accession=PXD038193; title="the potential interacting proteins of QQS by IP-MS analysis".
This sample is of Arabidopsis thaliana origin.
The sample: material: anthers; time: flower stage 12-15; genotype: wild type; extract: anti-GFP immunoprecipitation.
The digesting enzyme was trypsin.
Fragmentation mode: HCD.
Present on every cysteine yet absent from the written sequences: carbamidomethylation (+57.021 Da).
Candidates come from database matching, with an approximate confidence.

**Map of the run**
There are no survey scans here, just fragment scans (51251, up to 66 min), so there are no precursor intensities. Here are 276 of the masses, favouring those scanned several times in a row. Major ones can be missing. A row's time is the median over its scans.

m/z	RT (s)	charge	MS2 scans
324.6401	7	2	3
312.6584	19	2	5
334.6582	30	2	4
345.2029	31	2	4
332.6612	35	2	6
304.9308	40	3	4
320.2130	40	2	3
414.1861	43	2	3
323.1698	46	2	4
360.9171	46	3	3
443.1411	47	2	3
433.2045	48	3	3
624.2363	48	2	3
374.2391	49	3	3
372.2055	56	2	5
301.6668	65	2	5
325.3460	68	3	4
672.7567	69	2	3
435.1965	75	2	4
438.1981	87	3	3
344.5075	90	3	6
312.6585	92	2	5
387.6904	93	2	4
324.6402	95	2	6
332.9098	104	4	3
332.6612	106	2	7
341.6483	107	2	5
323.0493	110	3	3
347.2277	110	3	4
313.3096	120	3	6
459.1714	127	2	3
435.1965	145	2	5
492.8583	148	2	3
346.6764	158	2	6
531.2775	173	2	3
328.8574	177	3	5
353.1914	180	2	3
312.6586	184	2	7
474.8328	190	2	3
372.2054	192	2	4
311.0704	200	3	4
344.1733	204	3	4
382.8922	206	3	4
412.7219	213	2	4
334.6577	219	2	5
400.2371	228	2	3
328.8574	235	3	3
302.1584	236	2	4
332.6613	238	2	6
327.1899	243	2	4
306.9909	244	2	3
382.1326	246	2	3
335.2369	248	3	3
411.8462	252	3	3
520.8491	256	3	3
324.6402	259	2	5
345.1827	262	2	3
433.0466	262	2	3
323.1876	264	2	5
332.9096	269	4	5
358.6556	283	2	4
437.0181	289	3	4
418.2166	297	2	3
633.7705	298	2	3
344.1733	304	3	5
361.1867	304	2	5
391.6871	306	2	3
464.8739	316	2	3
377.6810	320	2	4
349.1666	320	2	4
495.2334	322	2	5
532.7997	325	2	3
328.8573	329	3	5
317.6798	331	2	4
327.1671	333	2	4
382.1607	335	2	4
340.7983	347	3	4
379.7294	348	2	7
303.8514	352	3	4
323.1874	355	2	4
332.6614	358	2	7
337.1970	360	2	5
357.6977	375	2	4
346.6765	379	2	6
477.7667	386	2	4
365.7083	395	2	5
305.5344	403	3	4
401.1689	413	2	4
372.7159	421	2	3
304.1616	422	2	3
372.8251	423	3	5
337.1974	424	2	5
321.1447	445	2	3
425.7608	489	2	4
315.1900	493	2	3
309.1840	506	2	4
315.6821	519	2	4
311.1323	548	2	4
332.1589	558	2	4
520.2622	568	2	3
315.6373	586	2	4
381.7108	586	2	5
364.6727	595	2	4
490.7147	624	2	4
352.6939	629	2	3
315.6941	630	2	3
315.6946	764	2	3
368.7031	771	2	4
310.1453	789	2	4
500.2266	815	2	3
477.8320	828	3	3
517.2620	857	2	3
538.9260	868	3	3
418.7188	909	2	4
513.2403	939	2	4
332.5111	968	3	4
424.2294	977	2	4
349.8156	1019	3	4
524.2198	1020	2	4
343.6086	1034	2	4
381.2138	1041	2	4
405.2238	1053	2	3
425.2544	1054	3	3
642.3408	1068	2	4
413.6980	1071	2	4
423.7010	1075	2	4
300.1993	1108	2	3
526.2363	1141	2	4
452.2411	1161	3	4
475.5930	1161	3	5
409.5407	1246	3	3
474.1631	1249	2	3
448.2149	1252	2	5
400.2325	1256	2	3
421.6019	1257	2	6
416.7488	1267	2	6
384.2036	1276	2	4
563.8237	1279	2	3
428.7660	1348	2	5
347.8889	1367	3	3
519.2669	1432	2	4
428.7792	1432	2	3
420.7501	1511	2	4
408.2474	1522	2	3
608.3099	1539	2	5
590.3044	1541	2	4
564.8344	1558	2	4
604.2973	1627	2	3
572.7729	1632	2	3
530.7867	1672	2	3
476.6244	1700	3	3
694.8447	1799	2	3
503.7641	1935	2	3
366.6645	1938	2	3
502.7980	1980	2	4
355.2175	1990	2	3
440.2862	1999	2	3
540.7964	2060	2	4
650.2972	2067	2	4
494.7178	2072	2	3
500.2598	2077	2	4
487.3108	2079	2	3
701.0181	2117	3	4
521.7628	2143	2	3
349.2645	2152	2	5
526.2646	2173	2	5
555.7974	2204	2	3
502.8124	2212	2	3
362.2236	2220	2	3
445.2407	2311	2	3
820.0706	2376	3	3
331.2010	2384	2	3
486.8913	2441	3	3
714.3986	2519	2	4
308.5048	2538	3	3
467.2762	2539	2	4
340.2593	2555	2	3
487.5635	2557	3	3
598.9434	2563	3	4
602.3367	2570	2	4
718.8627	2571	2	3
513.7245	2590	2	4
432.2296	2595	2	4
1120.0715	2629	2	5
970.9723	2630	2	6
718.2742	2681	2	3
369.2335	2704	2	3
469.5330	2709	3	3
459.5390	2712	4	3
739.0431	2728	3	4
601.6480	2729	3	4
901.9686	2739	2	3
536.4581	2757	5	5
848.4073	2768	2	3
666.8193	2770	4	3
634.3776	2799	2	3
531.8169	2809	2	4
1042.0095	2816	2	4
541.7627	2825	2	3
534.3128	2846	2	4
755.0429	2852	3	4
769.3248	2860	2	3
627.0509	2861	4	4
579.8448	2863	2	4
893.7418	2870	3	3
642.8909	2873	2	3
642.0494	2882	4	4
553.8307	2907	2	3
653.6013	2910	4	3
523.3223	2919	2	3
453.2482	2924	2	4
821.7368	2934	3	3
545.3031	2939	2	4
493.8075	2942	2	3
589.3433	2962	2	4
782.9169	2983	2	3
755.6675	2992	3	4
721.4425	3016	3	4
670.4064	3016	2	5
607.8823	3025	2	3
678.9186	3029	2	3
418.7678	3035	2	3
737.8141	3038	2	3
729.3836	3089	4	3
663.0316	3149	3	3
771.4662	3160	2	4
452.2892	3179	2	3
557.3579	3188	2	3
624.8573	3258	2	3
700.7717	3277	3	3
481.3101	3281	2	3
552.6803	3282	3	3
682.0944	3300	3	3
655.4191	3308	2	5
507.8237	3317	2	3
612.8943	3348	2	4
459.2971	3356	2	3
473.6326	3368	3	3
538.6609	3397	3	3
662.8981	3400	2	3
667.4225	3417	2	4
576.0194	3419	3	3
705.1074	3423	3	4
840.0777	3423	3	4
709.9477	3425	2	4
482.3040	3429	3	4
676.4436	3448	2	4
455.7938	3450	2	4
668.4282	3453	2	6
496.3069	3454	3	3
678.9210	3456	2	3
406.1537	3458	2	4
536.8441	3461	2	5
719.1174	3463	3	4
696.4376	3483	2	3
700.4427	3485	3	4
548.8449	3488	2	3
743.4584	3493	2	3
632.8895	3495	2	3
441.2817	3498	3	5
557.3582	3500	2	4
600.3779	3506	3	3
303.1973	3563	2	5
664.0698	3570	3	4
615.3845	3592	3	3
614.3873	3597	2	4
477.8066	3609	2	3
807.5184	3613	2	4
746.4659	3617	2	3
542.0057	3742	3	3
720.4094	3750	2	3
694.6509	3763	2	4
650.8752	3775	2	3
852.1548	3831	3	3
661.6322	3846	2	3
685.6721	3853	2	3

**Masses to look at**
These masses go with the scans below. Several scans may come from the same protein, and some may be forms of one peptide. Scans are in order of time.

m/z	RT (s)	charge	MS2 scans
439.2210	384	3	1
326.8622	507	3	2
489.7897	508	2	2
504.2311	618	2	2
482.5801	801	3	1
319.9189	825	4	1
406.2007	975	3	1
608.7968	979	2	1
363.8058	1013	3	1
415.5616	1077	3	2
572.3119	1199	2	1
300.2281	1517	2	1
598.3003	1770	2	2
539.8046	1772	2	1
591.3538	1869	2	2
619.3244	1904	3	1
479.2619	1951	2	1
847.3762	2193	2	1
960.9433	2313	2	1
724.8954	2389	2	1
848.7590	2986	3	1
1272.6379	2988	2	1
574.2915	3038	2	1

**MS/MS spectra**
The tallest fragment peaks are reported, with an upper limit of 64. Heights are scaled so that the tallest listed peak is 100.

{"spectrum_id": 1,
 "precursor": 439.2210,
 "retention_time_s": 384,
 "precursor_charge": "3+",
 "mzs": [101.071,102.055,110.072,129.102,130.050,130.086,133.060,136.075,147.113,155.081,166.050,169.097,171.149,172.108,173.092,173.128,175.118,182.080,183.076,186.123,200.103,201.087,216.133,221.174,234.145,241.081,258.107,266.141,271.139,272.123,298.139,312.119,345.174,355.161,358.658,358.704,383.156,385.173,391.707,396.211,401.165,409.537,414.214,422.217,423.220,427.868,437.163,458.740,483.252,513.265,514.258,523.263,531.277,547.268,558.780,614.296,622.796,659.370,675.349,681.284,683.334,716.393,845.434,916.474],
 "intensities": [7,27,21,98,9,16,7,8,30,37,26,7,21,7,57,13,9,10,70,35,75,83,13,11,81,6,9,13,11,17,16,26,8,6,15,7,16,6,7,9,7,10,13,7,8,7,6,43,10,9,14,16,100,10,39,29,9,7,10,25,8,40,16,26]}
Fragment assignments: imm. Q = 101.071, imm. E = 102.055, y1-H2O = 129.102, y1-NH3 = 130.086, y1 = 147.113, int. PA = 169.097, a2 = 172.108, y3-H2O++ = 173.092, b2-NH3 = 183.076, int. GK = 186.123, b2 = 200.103, int. AE = 201.087, y2-H2O = 216.133, y2 = 234.145, int. AEG = 258.107, y5++ = 266.141, b3 = 271.139, int. AEA = 272.123, int. PAE = 298.139, y3-H2O = 345.174, y7++ = 358.704, b4-NH3 = 383.156, int. PAES = 385.173, int. AEAE = 401.165, y8-H2O++ = 414.214, y8++ = 423.220, y9++ = 458.740, y5-H2O = 513.265, y10++ = 523.263, y5 = 531.277, y11++ = 558.780, y12-NH3++ = 614.296, y6 = 659.370, y7 = 716.393, y8 = 845.434, y9 = 916.474
Proposed peptides:
1. AQAEAEGKPAESK (99%)
From: Large ribosomal subunit protein eL8y (RPL7AB, Q9LZH9)

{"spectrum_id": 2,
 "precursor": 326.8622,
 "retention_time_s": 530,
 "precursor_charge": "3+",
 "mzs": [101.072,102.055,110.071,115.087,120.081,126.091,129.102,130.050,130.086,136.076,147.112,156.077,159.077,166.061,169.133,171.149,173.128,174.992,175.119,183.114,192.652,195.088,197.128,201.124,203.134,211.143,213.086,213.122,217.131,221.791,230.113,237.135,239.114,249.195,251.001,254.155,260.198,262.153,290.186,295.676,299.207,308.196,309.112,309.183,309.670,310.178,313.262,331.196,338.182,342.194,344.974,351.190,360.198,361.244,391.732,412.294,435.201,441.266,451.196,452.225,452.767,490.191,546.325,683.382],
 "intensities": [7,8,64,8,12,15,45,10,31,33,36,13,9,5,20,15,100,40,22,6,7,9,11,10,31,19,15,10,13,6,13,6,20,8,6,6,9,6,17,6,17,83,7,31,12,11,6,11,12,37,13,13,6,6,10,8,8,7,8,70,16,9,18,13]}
Fragment assignments: imm. Q = 101.072, imm. H = 110.071, y1-H2O = 129.102, y1-NH3 = 130.086, y1 = 147.112, a2 = 169.133, b2 = 197.128, b4++ = 217.131, y2 = 260.198, b6++ = 309.670, y6++ = 342.194, b7-H2O++ = 351.190, b7++ = 360.198, y3 = 361.244, y7++ = 391.732, y8++ = 441.266, y5 = 546.325, y6 = 683.382
Proposed peptides:
1. PVVHGQTLK (99%)
From: Large ribosomal subunit protein eL13z (RPL13B, P41127) (or a close relative)

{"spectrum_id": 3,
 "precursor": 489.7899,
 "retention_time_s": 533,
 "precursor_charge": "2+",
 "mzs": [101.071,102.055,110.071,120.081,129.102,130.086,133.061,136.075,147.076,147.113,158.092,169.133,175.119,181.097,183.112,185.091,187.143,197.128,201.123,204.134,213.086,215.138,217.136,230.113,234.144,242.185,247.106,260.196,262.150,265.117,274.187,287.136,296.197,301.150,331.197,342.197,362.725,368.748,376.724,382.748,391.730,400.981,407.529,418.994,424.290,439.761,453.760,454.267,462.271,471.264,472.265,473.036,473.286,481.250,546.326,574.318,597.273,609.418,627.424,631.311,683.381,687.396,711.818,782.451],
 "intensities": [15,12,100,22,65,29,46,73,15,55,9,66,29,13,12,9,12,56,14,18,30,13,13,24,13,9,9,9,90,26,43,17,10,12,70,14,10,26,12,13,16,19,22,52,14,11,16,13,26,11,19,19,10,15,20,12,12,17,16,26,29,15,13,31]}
Same neutral mass as scan 2, in a different charge state and at about the same time. The peaks in common include scan 2's b2, y1, y2, y5, y6, y6++ and y7++.
Fragment assignments: imm. Q = 101.071, imm. H = 110.071, y1-H2O = 129.102, y1-NH3 = 130.086, y1 = 147.113, a2 = 169.133, b2 = 197.128, y2-H2O = 242.185, y2 = 260.196, int. GQT = 287.136, b3 = 296.197, y6++ = 342.197, y7++ = 391.730, b5-H2O = 472.265, y5 = 546.326, y6 = 683.381, y7 = 782.451
Proposed peptides:
1. PVVHGQTLK (98%)
From: Large ribosomal subunit protein eL13z (RPL13B, P41127) (or a close relative)

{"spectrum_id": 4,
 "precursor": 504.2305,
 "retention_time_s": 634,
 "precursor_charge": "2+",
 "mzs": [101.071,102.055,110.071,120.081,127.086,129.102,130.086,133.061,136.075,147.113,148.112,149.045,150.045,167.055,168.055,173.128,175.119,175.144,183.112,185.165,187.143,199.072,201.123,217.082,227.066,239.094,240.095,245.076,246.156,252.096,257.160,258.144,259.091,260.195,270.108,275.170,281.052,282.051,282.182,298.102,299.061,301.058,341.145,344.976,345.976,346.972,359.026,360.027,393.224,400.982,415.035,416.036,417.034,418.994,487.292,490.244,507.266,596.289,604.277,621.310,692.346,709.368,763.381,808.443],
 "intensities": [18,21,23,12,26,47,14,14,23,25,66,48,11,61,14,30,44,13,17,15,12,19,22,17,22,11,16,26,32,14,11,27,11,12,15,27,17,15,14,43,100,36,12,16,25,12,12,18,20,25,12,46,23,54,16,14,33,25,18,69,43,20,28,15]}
Fragment assignments: a1 = 102.055, imm. F = 120.081, y1 = 175.119, a2 = 217.082, b2-H2O = 227.066, b2 = 245.076, y2 = 246.156, b3-H2O = 298.102, y3 = 393.224, y4-NH3 = 490.244, y4 = 507.266, y5-NH3 = 604.277, y5 = 621.310, y6 = 692.346, y7 = 763.381
Proposed peptides:
1. EDAANNFAR (99%)
From: Tubulin alpha-2 chain (TUBA2, B9DGT7) (or a close relative)

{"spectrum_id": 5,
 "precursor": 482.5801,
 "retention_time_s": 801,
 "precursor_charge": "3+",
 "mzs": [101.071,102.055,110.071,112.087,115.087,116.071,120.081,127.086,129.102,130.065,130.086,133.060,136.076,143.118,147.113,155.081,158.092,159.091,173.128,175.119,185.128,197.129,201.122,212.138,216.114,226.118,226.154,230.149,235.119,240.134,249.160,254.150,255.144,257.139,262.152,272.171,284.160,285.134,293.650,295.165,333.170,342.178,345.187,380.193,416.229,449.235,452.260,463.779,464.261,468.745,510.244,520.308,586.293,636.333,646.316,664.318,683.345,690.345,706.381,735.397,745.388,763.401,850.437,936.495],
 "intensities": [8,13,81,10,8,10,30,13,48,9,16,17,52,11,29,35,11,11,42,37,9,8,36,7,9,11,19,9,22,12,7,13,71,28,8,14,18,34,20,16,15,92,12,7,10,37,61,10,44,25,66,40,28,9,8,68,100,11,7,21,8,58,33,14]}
Fragment assignments: imm. H = 110.071, y2-NH3++ = 116.071, imm. F = 120.081, int. GP-CO = 127.086, y1-H2O = 129.102, y1-NH3 = 130.086, y1 = 147.113, int. GP = 155.081, int. VP = 197.129, y4-H2O++ = 216.114, int. GPA = 226.118, y2-H2O = 230.149, int. PH = 235.119, int. PGV = 254.150, a2 = 257.139, b2 = 285.134, y5++ = 293.650, y6-H2O++ = 333.170, y6++ = 342.178, y4 = 449.235, y9++ = 468.745, b5 = 510.244, y5 = 586.293, b7-H2O = 646.316, b7 = 664.318, y6 = 683.345, y9 = 936.495
Proposed peptides:
1. HFGPAPGVPHSNTK (99%)
From: Large ribosomal subunit protein eL18x (RPL18C, Q940B0)

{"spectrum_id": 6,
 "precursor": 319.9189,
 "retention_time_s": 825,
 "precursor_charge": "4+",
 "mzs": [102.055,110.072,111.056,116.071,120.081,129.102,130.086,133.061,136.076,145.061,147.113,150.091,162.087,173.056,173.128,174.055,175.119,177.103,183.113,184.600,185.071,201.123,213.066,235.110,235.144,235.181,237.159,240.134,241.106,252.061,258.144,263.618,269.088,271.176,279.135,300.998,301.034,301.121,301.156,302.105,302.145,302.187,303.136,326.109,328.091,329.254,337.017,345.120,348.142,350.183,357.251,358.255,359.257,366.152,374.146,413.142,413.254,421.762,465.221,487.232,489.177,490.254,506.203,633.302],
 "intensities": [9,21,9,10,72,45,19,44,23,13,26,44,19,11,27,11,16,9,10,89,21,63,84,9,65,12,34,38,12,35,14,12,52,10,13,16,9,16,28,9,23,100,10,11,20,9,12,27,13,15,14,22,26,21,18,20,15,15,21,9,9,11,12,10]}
Fragment assignments: imm. H = 110.072, imm. F = 120.081, y1-H2O = 129.102, y1-NH3 = 130.086, y1 = 147.113, b3-H2O = 348.142, y6++ = 350.183, b3 = 366.152, b4 = 465.221
Proposed peptides:
1. HNNVIPNGHFK (30%)
2. something unlisted (70%)
From: Large ribosomal subunit protein eL13z (RPL13B, P41127) (or a close relative), if the peptide is right

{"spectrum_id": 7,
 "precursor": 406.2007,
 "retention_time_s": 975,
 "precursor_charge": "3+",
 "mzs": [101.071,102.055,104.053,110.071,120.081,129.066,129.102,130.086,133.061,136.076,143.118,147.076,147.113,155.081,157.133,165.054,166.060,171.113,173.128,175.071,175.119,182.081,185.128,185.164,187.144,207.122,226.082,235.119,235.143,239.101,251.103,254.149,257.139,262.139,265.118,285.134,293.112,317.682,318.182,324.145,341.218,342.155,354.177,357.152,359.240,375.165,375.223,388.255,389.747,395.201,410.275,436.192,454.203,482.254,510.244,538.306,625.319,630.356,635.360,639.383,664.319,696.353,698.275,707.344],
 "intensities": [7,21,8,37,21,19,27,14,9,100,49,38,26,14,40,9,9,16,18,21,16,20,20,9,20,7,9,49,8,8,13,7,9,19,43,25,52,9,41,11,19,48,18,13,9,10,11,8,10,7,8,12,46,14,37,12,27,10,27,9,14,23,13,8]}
Compared with scan 5, the neutral mass is about 229.14 Da lighter. Recurring here: that scan's b2, b5 and b7. Moved by the same mass, divided by the ion's charge: scan 5's y5 to 357.152 (y3 here), y6 to 454.203 (y4 here), y9 to 707.344 (y7 here), y9++ to 354.177 (y7++ here).
Fragment assignments: imm. H = 110.071, imm. F = 120.081, y1 = 133.061, int. PGV = 254.149, a2 = 257.139, b2 = 285.134, b3-H2O = 324.145, b3 = 342.155, y7++ = 354.177, y3 = 357.152, y4-H2O = 436.192, y4 = 454.203, b5 = 510.244, b7 = 664.319, y7 = 707.344
Proposed peptides:
1. HFGPAPGVPHSN (99%)
From: Large ribosomal subunit protein eL18x (RPL18C, Q940B0)

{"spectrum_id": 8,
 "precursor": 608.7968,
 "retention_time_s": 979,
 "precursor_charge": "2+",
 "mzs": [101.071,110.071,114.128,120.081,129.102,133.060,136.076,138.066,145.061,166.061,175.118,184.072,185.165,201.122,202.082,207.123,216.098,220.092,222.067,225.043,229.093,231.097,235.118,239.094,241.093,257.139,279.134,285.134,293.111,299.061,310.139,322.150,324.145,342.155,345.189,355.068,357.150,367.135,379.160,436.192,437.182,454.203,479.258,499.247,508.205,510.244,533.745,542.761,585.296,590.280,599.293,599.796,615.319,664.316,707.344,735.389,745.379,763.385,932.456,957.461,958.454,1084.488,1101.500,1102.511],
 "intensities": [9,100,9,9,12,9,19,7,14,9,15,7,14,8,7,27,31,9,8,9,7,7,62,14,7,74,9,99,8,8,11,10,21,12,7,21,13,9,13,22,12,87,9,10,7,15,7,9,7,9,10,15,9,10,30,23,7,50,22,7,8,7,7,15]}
The same neutral mass as scan 7, at another charge and at about the same time. Recurring here: scan 7's b2, b3, b5, b7, y1, y3, y4 and y7.
Fragment assignments: imm. H = 110.071, imm. F = 120.081, y1 = 133.060, y2-H2O = 202.082, int. PH-CO = 207.123, y2 = 220.092, int. PH = 235.118, a2 = 257.139, b2 = 285.134, int. PHS = 322.150, b3-H2O = 324.145, b3 = 342.155, y3 = 357.150, y4-H2O = 436.192, y4 = 454.203, b10++ = 499.247, b5 = 510.244, b7 = 664.316, y7 = 707.344, a8 = 735.389, b8-H2O = 745.379, b8 = 763.385, y10 = 932.456
Proposed peptides:
1. HFGPAPGVPHSN (99%)
From: Large ribosomal subunit protein eL18x (RPL18C, Q940B0)

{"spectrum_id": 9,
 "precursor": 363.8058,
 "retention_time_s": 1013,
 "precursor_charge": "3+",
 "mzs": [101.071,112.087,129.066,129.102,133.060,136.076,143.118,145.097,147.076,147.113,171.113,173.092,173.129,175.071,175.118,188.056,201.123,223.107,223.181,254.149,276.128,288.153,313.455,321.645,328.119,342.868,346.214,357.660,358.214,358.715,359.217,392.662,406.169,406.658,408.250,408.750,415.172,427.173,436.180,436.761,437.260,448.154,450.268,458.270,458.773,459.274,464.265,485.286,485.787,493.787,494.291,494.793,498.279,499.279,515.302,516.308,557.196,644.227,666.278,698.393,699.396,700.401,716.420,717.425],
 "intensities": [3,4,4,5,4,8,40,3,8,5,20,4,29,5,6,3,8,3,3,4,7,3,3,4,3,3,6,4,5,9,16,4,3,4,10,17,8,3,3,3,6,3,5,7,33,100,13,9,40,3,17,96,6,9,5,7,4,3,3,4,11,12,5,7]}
Fragment assignments: -
Proposed peptides: unknown

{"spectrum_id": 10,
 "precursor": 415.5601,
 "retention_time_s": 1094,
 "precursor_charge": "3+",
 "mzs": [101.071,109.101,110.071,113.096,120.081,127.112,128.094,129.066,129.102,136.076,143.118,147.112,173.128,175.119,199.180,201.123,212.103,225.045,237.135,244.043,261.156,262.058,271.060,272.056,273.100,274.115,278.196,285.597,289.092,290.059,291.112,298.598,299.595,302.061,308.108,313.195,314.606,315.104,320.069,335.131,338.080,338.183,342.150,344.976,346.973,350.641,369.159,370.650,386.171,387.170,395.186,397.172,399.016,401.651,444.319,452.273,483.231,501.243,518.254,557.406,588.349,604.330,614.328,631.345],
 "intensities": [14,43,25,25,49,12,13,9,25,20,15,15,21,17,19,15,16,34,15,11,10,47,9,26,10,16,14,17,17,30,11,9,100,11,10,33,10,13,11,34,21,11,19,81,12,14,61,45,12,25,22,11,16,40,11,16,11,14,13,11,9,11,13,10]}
Fragment assignments: imm. Q = 101.071, imm. H = 110.071, y1-H2O = 129.102, imm. Y = 136.076, y1 = 147.112, b2 = 237.135, y2 = 261.156, b3 = 338.183, b4-H2O = 483.231, b4 = 501.243, y4 = 518.254, b5 = 614.328, y5 = 631.345
Proposed peptides:
1. HVTYLIEQNK (90%)
From: Large ribosomal subunit protein eL8y (RPL7AB, Q9LZH9) (or a close relative)

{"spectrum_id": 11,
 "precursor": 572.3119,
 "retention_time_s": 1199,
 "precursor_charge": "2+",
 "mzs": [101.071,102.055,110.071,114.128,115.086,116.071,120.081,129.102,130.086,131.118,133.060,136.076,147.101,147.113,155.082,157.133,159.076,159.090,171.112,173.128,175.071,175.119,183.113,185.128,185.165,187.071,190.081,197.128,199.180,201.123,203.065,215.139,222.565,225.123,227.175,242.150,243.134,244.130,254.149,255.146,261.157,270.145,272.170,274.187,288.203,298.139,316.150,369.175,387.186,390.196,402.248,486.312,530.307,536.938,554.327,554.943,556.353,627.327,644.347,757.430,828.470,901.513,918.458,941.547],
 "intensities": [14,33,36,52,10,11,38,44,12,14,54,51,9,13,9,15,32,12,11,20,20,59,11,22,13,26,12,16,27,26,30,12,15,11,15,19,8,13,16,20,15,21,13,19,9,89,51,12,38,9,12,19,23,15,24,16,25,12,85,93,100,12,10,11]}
Fragment assignments: imm. Q = 101.071, int. LA-CO = 157.133, int. SL-CO = 173.128, a2 = 175.071, y1 = 175.119, int. SL-H2O = 183.113, int. LA = 185.128, int. SL = 201.123, b2 = 203.065, y2 = 274.187, b3-H2O = 298.139, b3 = 316.150, b4-H2O = 369.175, b4 = 387.186, y3 = 402.248, y4 = 530.307, y5-NH3 = 627.327, y5 = 644.347, y6 = 757.430, y7 = 828.470, y8 = 941.547
Proposed peptides:
1. DSLALNQQVR (99%)
From: GDSL esterase/lipase At1g54020 (At1g54020, Q9C5N8)

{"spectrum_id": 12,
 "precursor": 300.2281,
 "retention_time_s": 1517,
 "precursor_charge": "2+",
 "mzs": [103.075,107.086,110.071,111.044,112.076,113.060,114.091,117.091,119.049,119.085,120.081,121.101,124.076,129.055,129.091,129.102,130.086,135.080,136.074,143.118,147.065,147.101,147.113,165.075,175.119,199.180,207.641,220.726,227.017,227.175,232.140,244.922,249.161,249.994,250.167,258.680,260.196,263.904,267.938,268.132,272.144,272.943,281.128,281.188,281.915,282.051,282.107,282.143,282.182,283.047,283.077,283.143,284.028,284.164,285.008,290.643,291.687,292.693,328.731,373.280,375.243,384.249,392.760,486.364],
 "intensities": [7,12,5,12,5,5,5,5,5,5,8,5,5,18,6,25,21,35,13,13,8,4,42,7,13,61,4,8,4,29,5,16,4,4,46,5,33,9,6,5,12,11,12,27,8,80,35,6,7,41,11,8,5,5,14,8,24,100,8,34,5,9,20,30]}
Fragment assignments: -
Proposed peptides: no reliable match

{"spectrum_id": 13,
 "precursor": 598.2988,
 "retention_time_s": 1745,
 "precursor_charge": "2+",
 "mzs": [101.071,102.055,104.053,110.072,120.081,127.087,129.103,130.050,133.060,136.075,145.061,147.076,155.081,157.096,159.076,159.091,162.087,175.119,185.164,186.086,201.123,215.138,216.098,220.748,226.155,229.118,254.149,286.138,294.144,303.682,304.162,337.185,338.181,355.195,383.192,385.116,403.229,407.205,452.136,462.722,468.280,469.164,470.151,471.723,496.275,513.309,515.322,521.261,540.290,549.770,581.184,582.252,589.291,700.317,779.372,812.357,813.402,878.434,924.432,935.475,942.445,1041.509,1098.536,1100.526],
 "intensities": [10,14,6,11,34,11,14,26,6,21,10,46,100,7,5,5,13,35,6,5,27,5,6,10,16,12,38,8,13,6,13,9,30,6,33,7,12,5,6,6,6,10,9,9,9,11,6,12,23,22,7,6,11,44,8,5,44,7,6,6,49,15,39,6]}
Fragment assignments: imm. E = 102.055, imm. H = 110.072, a2 = 127.087, int. GV-CO = 129.103, b2 = 155.081, int. GV = 157.096, y1 = 175.119, int. VE-CO = 201.123, a3 = 226.155, int. VE = 229.118, b3 = 254.149, int. GVE = 286.138, y2 = 304.162, a4 = 355.195, b4 = 383.192, y3 = 403.229, y6++ = 407.205, y7-H2O++ = 462.722, a5 = 468.280, y7++ = 471.723, b5 = 496.275, y8++ = 521.261, y4 = 540.290, y9++ = 549.770, precursor-H2O++ = 589.291, y5 = 700.317, y6 = 813.402, y7-H2O = 924.432, y7 = 942.445, y8 = 1041.509, y9 = 1098.536
Proposed peptides:
1. PGVELCHVER (99%)
From: Large ribosomal subunit protein uL4y (RPL4D, P49691) (or a close relative)

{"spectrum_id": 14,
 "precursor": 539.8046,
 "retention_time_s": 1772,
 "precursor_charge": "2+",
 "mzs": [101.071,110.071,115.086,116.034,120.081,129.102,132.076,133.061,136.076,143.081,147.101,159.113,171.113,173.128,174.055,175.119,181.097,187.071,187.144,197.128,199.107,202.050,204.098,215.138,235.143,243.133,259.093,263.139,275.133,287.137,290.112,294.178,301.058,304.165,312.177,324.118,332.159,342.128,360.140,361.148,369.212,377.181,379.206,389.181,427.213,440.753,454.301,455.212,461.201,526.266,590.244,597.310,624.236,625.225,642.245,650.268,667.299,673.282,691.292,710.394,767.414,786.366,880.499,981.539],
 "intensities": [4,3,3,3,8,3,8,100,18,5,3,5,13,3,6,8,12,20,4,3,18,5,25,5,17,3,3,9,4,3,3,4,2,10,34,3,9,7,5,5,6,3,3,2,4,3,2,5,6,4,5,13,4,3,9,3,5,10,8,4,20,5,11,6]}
Fragment assignments: imm. H = 110.071, a2 = 171.113, y1 = 175.119, b2-H2O = 181.097, b2 = 199.107, b3-H2O = 294.178, y2 = 312.177, b4 = 369.212, y8++ = 440.753, y5 = 597.310, y6 = 710.394, y7 = 767.414, y8 = 880.499, y9 = 981.539
Proposed peptides:
1. PTIGIAVDHR (99%)
From: Large ribosomal subunit protein eL13z (RPL13B, P41127)

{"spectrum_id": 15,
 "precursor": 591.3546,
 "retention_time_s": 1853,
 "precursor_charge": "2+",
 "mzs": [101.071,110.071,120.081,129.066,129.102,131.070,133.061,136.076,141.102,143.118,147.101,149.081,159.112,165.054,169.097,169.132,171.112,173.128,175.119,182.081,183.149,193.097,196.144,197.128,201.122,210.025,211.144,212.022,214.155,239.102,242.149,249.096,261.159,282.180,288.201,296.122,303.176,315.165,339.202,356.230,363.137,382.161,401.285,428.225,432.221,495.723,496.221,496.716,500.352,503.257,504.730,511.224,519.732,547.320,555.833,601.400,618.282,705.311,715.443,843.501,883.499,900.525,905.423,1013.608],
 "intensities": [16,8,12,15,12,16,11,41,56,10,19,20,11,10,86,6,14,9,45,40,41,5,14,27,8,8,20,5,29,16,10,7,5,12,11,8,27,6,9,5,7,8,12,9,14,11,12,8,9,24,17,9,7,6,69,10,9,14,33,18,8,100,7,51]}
Fragment assignments: imm. Q = 101.071, a2 = 141.102, int. LG-CO = 143.118, b2 = 169.097, int. LG = 171.112, int. TV-CO = 173.128, y1 = 175.119, int. PL-CO = 183.149, int. TV = 201.122, int. PL = 211.144, b3 = 282.180, y2 = 288.201, int. NTV = 315.165, b4 = 339.202, y3 = 401.285, y4 = 500.352, y10-NH3++ = 547.320, y10++ = 555.833, y5 = 601.400, y6 = 715.443, y7 = 843.501, y8-NH3 = 883.499, y8 = 900.525, y9 = 1013.608
Proposed peptides:
1. APLGQNTVLLR (99%)
From: Large ribosomal subunit protein eL18x (RPL18C, Q940B0) (or a close relative)

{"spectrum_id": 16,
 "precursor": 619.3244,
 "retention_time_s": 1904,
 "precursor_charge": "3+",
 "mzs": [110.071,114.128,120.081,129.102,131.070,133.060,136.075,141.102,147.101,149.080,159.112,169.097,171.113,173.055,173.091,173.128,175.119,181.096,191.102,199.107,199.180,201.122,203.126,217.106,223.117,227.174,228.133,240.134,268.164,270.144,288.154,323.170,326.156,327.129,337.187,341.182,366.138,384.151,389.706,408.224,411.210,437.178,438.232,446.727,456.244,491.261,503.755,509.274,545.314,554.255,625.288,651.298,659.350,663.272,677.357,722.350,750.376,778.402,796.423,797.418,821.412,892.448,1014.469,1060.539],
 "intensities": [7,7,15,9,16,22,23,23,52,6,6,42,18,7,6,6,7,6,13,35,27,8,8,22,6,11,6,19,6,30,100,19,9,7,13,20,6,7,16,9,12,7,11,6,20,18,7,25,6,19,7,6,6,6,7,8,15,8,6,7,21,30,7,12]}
Fragment assignments: y2-H2O = 173.091, y2 = 191.102, int. AAP = 240.134, int. VAP = 268.164, y3-H2O = 270.144, y3 = 288.154, int. PGGD = 327.129, int. APAP = 337.187, y4-H2O = 341.182, b5-H2O = 366.138, b5 = 384.151, int. PAPAA = 408.224, y5-H2O = 438.232, y5 = 456.244, int. PAPAAT = 509.274, b7 = 554.255, b9 = 750.376, y9-H2O = 778.402, y9 = 796.423, b10 = 821.412, b11 = 892.448, b13 = 1060.539
Proposed peptides:
1. GPGGDVAPVAAPAPAATPAPTA (90%)
From: Large ribosomal subunit protein eL19x (RPL19A, Q9SRX2)

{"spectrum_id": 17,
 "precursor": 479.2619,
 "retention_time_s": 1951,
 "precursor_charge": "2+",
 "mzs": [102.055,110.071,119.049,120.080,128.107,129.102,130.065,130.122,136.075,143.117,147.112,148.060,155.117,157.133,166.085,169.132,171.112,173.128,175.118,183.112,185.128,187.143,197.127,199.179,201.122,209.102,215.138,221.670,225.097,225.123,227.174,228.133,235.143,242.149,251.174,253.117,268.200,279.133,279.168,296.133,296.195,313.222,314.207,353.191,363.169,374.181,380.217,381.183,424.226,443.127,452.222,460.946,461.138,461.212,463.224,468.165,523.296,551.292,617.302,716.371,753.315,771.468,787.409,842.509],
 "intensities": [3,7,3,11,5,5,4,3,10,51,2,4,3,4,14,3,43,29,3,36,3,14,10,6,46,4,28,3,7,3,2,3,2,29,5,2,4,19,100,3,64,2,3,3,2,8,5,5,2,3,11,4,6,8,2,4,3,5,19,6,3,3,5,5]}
Fragment assignments: a2 = 143.117, b2 = 171.112, y1 = 175.118, b3 = 242.149, y5 = 617.302, y6 = 716.371, y7 = 787.409
Proposed peptides:
1. AVAVVMDPR (95%)
From: F18B13.11 protein (F19K16.1, Q9S7T4)

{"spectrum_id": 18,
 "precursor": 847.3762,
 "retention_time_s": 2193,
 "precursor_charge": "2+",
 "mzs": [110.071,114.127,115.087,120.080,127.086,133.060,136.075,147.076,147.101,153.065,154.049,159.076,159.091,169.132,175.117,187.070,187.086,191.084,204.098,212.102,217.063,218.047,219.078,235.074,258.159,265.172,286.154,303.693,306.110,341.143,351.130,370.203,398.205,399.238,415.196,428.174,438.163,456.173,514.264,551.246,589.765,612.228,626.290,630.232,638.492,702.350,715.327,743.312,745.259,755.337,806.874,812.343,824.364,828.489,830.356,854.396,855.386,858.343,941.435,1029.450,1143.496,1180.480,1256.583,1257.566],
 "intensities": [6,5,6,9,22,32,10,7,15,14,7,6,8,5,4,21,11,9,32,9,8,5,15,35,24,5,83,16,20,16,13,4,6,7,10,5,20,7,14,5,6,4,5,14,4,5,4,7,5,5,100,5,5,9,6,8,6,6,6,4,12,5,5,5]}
Fragment assignments: y1 = 133.060, imm. W = 159.091, y2-NH3 = 187.070, y2 = 204.098, a2 = 258.159, b2 = 286.154, int. SM(ox)A = 306.110, int. PNE = 341.143, y3 = 351.130, b3 = 399.238, int. WLD = 415.196, int. PNES = 428.174, y4 = 438.163, int. DPNE = 456.173, b4 = 514.264, y5 = 551.246, int. PNESSD = 630.232, b7 = 854.396, b8 = 941.435, b10 = 1143.496, y11 = 1180.480, b11 = 1256.583
Proposed peptides:
1. VWLDPNESSDISM(ox)AN (99%)
From: Large ribosomal subunit protein eL19x (RPL19A, Q9SRX2)

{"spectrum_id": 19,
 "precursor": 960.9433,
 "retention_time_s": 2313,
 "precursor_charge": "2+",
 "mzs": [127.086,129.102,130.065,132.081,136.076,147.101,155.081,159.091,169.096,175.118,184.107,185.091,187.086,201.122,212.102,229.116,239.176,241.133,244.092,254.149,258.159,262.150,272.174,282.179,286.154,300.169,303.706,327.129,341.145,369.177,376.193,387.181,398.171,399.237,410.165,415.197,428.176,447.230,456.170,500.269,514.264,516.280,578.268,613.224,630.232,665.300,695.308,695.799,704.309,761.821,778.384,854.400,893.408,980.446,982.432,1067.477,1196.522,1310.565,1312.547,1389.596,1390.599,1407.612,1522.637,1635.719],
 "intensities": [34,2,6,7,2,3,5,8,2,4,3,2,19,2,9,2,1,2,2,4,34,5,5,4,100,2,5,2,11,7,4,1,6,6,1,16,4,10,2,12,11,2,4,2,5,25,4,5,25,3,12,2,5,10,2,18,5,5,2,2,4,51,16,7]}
Compared with scan 18, this peptide measures about 227.13 Da heavier. The peaks in common include that scan's b2, b3, b4 and b7. Shifted by that mass: that scan's y3 to 578.268 (y5 here), y4 to 665.300 (y6 here), y5 to 778.384 (y7 here), y11 to 1407.612 (y13 here).
Fragment assignments: imm. W = 159.091, y1 = 175.118, int. PN-CO = 184.107, int. IS = 201.122, int. PN = 212.102, int. LD = 229.116, int. NE = 244.092, a2 = 258.159, y2 = 262.150, int. WL-CO = 272.174, b2 = 286.154, int. WL = 300.169, int. DPN = 327.129, int. PNE = 341.145, y3 = 376.193, b3 = 399.237, int. WLD = 415.197, int. PNES = 428.176, y4 = 447.230, int. DPNE = 456.170, b4 = 514.264, y5 = 578.268, int. PNESSD = 630.232, y6 = 665.300, y13-H2O++ = 695.308, y13-NH3++ = 695.799, y13++ = 704.309, y14++ = 761.821, y7 = 778.384, b7 = 854.400, y8 = 893.408, y9 = 980.446, y10 = 1067.477, y11 = 1196.522, y12 = 1310.565, y13-H2O = 1389.596, y13 = 1407.612, y14 = 1522.637, y15 = 1635.719
Proposed peptides:
1. VWLDPNESSDISMANSR (99%)
From: Large ribosomal subunit protein eL19x (RPL19A, Q9SRX2)

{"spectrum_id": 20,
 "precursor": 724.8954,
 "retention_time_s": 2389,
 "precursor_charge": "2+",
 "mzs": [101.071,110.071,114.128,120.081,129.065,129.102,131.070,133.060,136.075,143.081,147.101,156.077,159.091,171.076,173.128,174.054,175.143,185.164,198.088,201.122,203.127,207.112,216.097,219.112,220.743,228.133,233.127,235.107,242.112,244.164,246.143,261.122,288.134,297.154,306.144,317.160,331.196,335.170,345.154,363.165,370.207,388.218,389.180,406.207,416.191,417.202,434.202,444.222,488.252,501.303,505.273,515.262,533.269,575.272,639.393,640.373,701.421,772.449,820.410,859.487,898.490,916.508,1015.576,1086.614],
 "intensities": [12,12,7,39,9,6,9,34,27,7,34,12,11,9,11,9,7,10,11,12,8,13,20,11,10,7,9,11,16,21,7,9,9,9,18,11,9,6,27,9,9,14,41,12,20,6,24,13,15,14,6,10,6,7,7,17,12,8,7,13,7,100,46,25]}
Fragment assignments: a2 = 101.071, imm. F = 120.081, b2 = 129.065, y1-H2O = 129.102, int. SI-CO = 173.128, b3-H2O = 198.088, int. SI = 201.122, int. SF-CO = 207.112, b3 = 216.097, int. FA = 219.112, int. AVG = 228.133, int. SF = 235.107, int. GSP = 242.112, y2 = 244.164, int. ASF-H2O = 288.134, int. ASF = 306.144, y3 = 331.196, a4 = 335.170, b4-H2O = 345.154, b4 = 363.165, y4-H2O = 370.207, y4 = 388.218, a5 = 406.207, b5-H2O = 416.191, b5 = 434.202, y5 = 501.303, a6 = 505.273, b6-H2O = 515.262, b6 = 533.269, y7 = 701.421, y8 = 772.449, y9 = 859.487, y10-H2O = 898.490, y10 = 916.508, y11 = 1015.576, y12 = 1086.614
Proposed peptides:
1. GASFAVGSASILGSPK (90%)
From: GDSL esterase/lipase At1g54020 (At1g54020, Q9C5N8)

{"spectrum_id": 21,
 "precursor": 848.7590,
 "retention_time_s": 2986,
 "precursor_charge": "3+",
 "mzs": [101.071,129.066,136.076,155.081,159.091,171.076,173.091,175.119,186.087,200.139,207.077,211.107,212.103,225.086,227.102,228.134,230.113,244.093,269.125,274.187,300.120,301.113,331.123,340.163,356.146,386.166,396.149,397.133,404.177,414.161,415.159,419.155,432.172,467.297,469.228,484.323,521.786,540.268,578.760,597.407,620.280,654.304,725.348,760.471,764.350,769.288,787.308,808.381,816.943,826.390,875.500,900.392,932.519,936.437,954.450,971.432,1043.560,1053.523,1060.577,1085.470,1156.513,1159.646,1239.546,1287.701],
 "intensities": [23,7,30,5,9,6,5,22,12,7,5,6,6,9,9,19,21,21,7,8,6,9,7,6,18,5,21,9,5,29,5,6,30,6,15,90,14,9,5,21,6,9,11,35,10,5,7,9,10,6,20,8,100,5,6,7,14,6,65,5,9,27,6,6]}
Fragment assignments: a2 = 101.071, b2 = 129.066, imm. Y = 136.076, int. AT-H2O = 155.081, int. AT = 173.091, y1 = 175.119, int. AN = 186.087, int. QV-CO = 200.139, int. TQ-H2O = 212.103, int. PE = 227.102, int. QV = 228.134, int. TQ = 230.113, b3 = 244.093, y2 = 274.187, int. QGD = 301.113, b4 = 331.123, int. PEE = 356.146, a5 = 404.177, b5-H2O = 414.161, b5 = 432.172, y4-NH3 = 467.297, int. PEEL = 469.228, y4 = 484.323, y9-H2O++ = 521.786, int. PEELA = 540.268, y5 = 597.407, int. PEELAN = 654.304, y6 = 760.471, b8 = 787.308, y7 = 875.500, b9 = 900.392, y8 = 932.519, b10 = 971.432, y9-NH3 = 1043.560, y9 = 1060.577, b11 = 1085.470, b12 = 1156.513, y10 = 1159.646, b13-H2O = 1239.546, y11 = 1287.701
Proposed peptides:
1. AGDSTPEELANATQVQGDYLPIVR (99%)
From: Large ribosomal subunit protein eL13z (RPL13B, P41127)

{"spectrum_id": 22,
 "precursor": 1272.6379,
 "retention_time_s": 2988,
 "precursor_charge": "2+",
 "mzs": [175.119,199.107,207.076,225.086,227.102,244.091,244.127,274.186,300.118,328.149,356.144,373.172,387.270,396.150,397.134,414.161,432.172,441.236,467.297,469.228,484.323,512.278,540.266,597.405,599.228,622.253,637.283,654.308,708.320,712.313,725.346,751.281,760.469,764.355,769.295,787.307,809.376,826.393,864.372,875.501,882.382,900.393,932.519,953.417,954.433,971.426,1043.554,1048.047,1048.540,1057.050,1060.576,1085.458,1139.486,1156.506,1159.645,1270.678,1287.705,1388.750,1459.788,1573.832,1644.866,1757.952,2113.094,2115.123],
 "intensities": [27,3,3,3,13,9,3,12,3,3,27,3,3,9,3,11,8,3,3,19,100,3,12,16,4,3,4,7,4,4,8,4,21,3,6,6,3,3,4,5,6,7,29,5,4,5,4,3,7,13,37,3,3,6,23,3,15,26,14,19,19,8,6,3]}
Same neutral mass as scan 21, in a different charge state and at about the same time. The peaks in common include that scan's y4, y5, y6, y7, y8, y9, y10 and y11.
Fragment assignments: y1 = 175.119, int. TP = 199.107, int. PE = 227.102, b3 = 244.091, y2 = 274.186, int. TPE = 328.149, int. PEE = 356.144, y3 = 387.270, b5-H2O = 414.161, b5 = 432.172, y4-NH3 = 467.297, int. PEEL = 469.228, y4 = 484.323, int. PEELA = 540.266, y5 = 597.405, int. PEELAN = 654.308, y6 = 760.469, b8-H2O = 769.295, b8 = 787.307, y7 = 875.501, b9-H2O = 882.382, b9 = 900.393, y8 = 932.519, b10-H2O = 953.417, b10 = 971.426, y9-NH3 = 1043.554, y19-H2O++ = 1048.047, y19-NH3++ = 1048.540, y19++ = 1057.050, y9 = 1060.576, b12-NH3 = 1139.486, b12 = 1156.506, y10 = 1159.645, y11-NH3 = 1270.678, y11 = 1287.705, y12 = 1388.750, y13 = 1459.788, y14 = 1573.832, y15 = 1644.866, y16 = 1757.952, y19 = 2113.094
Proposed peptides:
1. AGDSTPEELANATQVQGDYLPIVR (99%)
From: Large ribosomal subunit protein eL13z (RPL13B, P41127)

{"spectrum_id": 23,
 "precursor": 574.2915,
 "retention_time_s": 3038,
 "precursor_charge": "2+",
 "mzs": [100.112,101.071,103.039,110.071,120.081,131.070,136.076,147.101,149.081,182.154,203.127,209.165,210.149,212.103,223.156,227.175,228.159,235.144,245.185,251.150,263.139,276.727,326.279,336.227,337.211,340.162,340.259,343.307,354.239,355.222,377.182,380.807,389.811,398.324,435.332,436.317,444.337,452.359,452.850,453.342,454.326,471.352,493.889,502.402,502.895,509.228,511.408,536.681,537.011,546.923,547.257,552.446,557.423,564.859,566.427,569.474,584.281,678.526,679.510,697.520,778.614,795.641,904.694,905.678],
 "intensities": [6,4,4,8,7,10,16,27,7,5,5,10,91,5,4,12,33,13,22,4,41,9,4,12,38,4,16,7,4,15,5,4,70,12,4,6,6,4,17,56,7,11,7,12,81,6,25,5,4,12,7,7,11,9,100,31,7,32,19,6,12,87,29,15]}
Fragment assignments: -
Proposed peptides: not identified

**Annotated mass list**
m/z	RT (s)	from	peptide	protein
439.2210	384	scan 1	AQAEAEGKPAESK	RPL7AB
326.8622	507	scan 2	PVVHGQTLK	RPL13B (or a close relative)
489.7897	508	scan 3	PVVHGQTLK	RPL13B (or a close relative)
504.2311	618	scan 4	EDAANNFAR	TUBA2 (or a close relative)
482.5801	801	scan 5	HFGPAPGVPHSNTK	RPL18C
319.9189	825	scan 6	HNNVIPNGHFK (only a guess)	RPL13B (or a close relative), if the peptide is right
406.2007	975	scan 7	HFGPAPGVPHSN	RPL18C
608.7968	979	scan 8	HFGPAPGVPHSN	RPL18C
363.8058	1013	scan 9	unknown	-
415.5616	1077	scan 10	HVTYLIEQNK	RPL7AB (or a close relative)
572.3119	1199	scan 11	DSLALNQQVR	At1g54020
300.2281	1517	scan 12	unknown	-
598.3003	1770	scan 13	PGVELCHVER	RPL4D (or a close relative)
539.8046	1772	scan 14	PTIGIAVDHR	RPL13B
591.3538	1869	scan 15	APLGQNTVLLR	RPL18C (or a close relative)
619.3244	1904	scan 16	GPGGDVAPVAAPAPAATPAPTA	RPL19A
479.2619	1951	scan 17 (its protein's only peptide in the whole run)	AVAVVMDPR	F19K16.1 (rests on one peptide)
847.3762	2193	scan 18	VWLDPNESSDISM(ox)AN	RPL19A
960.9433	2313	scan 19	VWLDPNESSDISMANSR	RPL19A
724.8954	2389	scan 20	GASFAVGSASILGSPK	At1g54020
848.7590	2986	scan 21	AGDSTPEELANATQVQGDYLPIVR	RPL13B
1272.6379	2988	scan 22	AGDSTPEELANATQVQGDYLPIVR	RPL13B
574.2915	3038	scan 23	unknown	-

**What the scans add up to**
- Scans 1 and 10: 2 peptides of Large ribosomal subunit protein eL8y (RPL7AB, Q9LZH9). These scans cover residues 109-121 and 132-141 of its 256 residues. 1 of the peptides could also come from a close relative.
- Scans 2, 3, 14, 21 and 22: 3 peptides of Large ribosomal subunit protein eL13z (RPL13B, P41127). These scans cover residues 55-63, 90-99 and 134-157 of its 206 residues. 1 of the peptides could also come from a close relative. Scan 6 may belong here too.
- Scans 5, 7, 8 and 15: 3 peptides of Large ribosomal subunit protein eL18x (RPL18C, Q940B0). These scans cover residues 129-139 and 150-163 of its 187 residues. 1 of the peptides could also come from a close relative.
- Scans 11 and 20: 2 peptides of GDSL esterase/lipase At1g54020 (At1g54020, Q9C5N8). These scans cover residues 106-131 of its 372 residues.
- Scans 16, 18 and 19: 3 peptides of Large ribosomal subunit protein eL19x (RPL19A, Q9SRX2). These scans cover residues 22-38 and 184-205 of its 214 residues.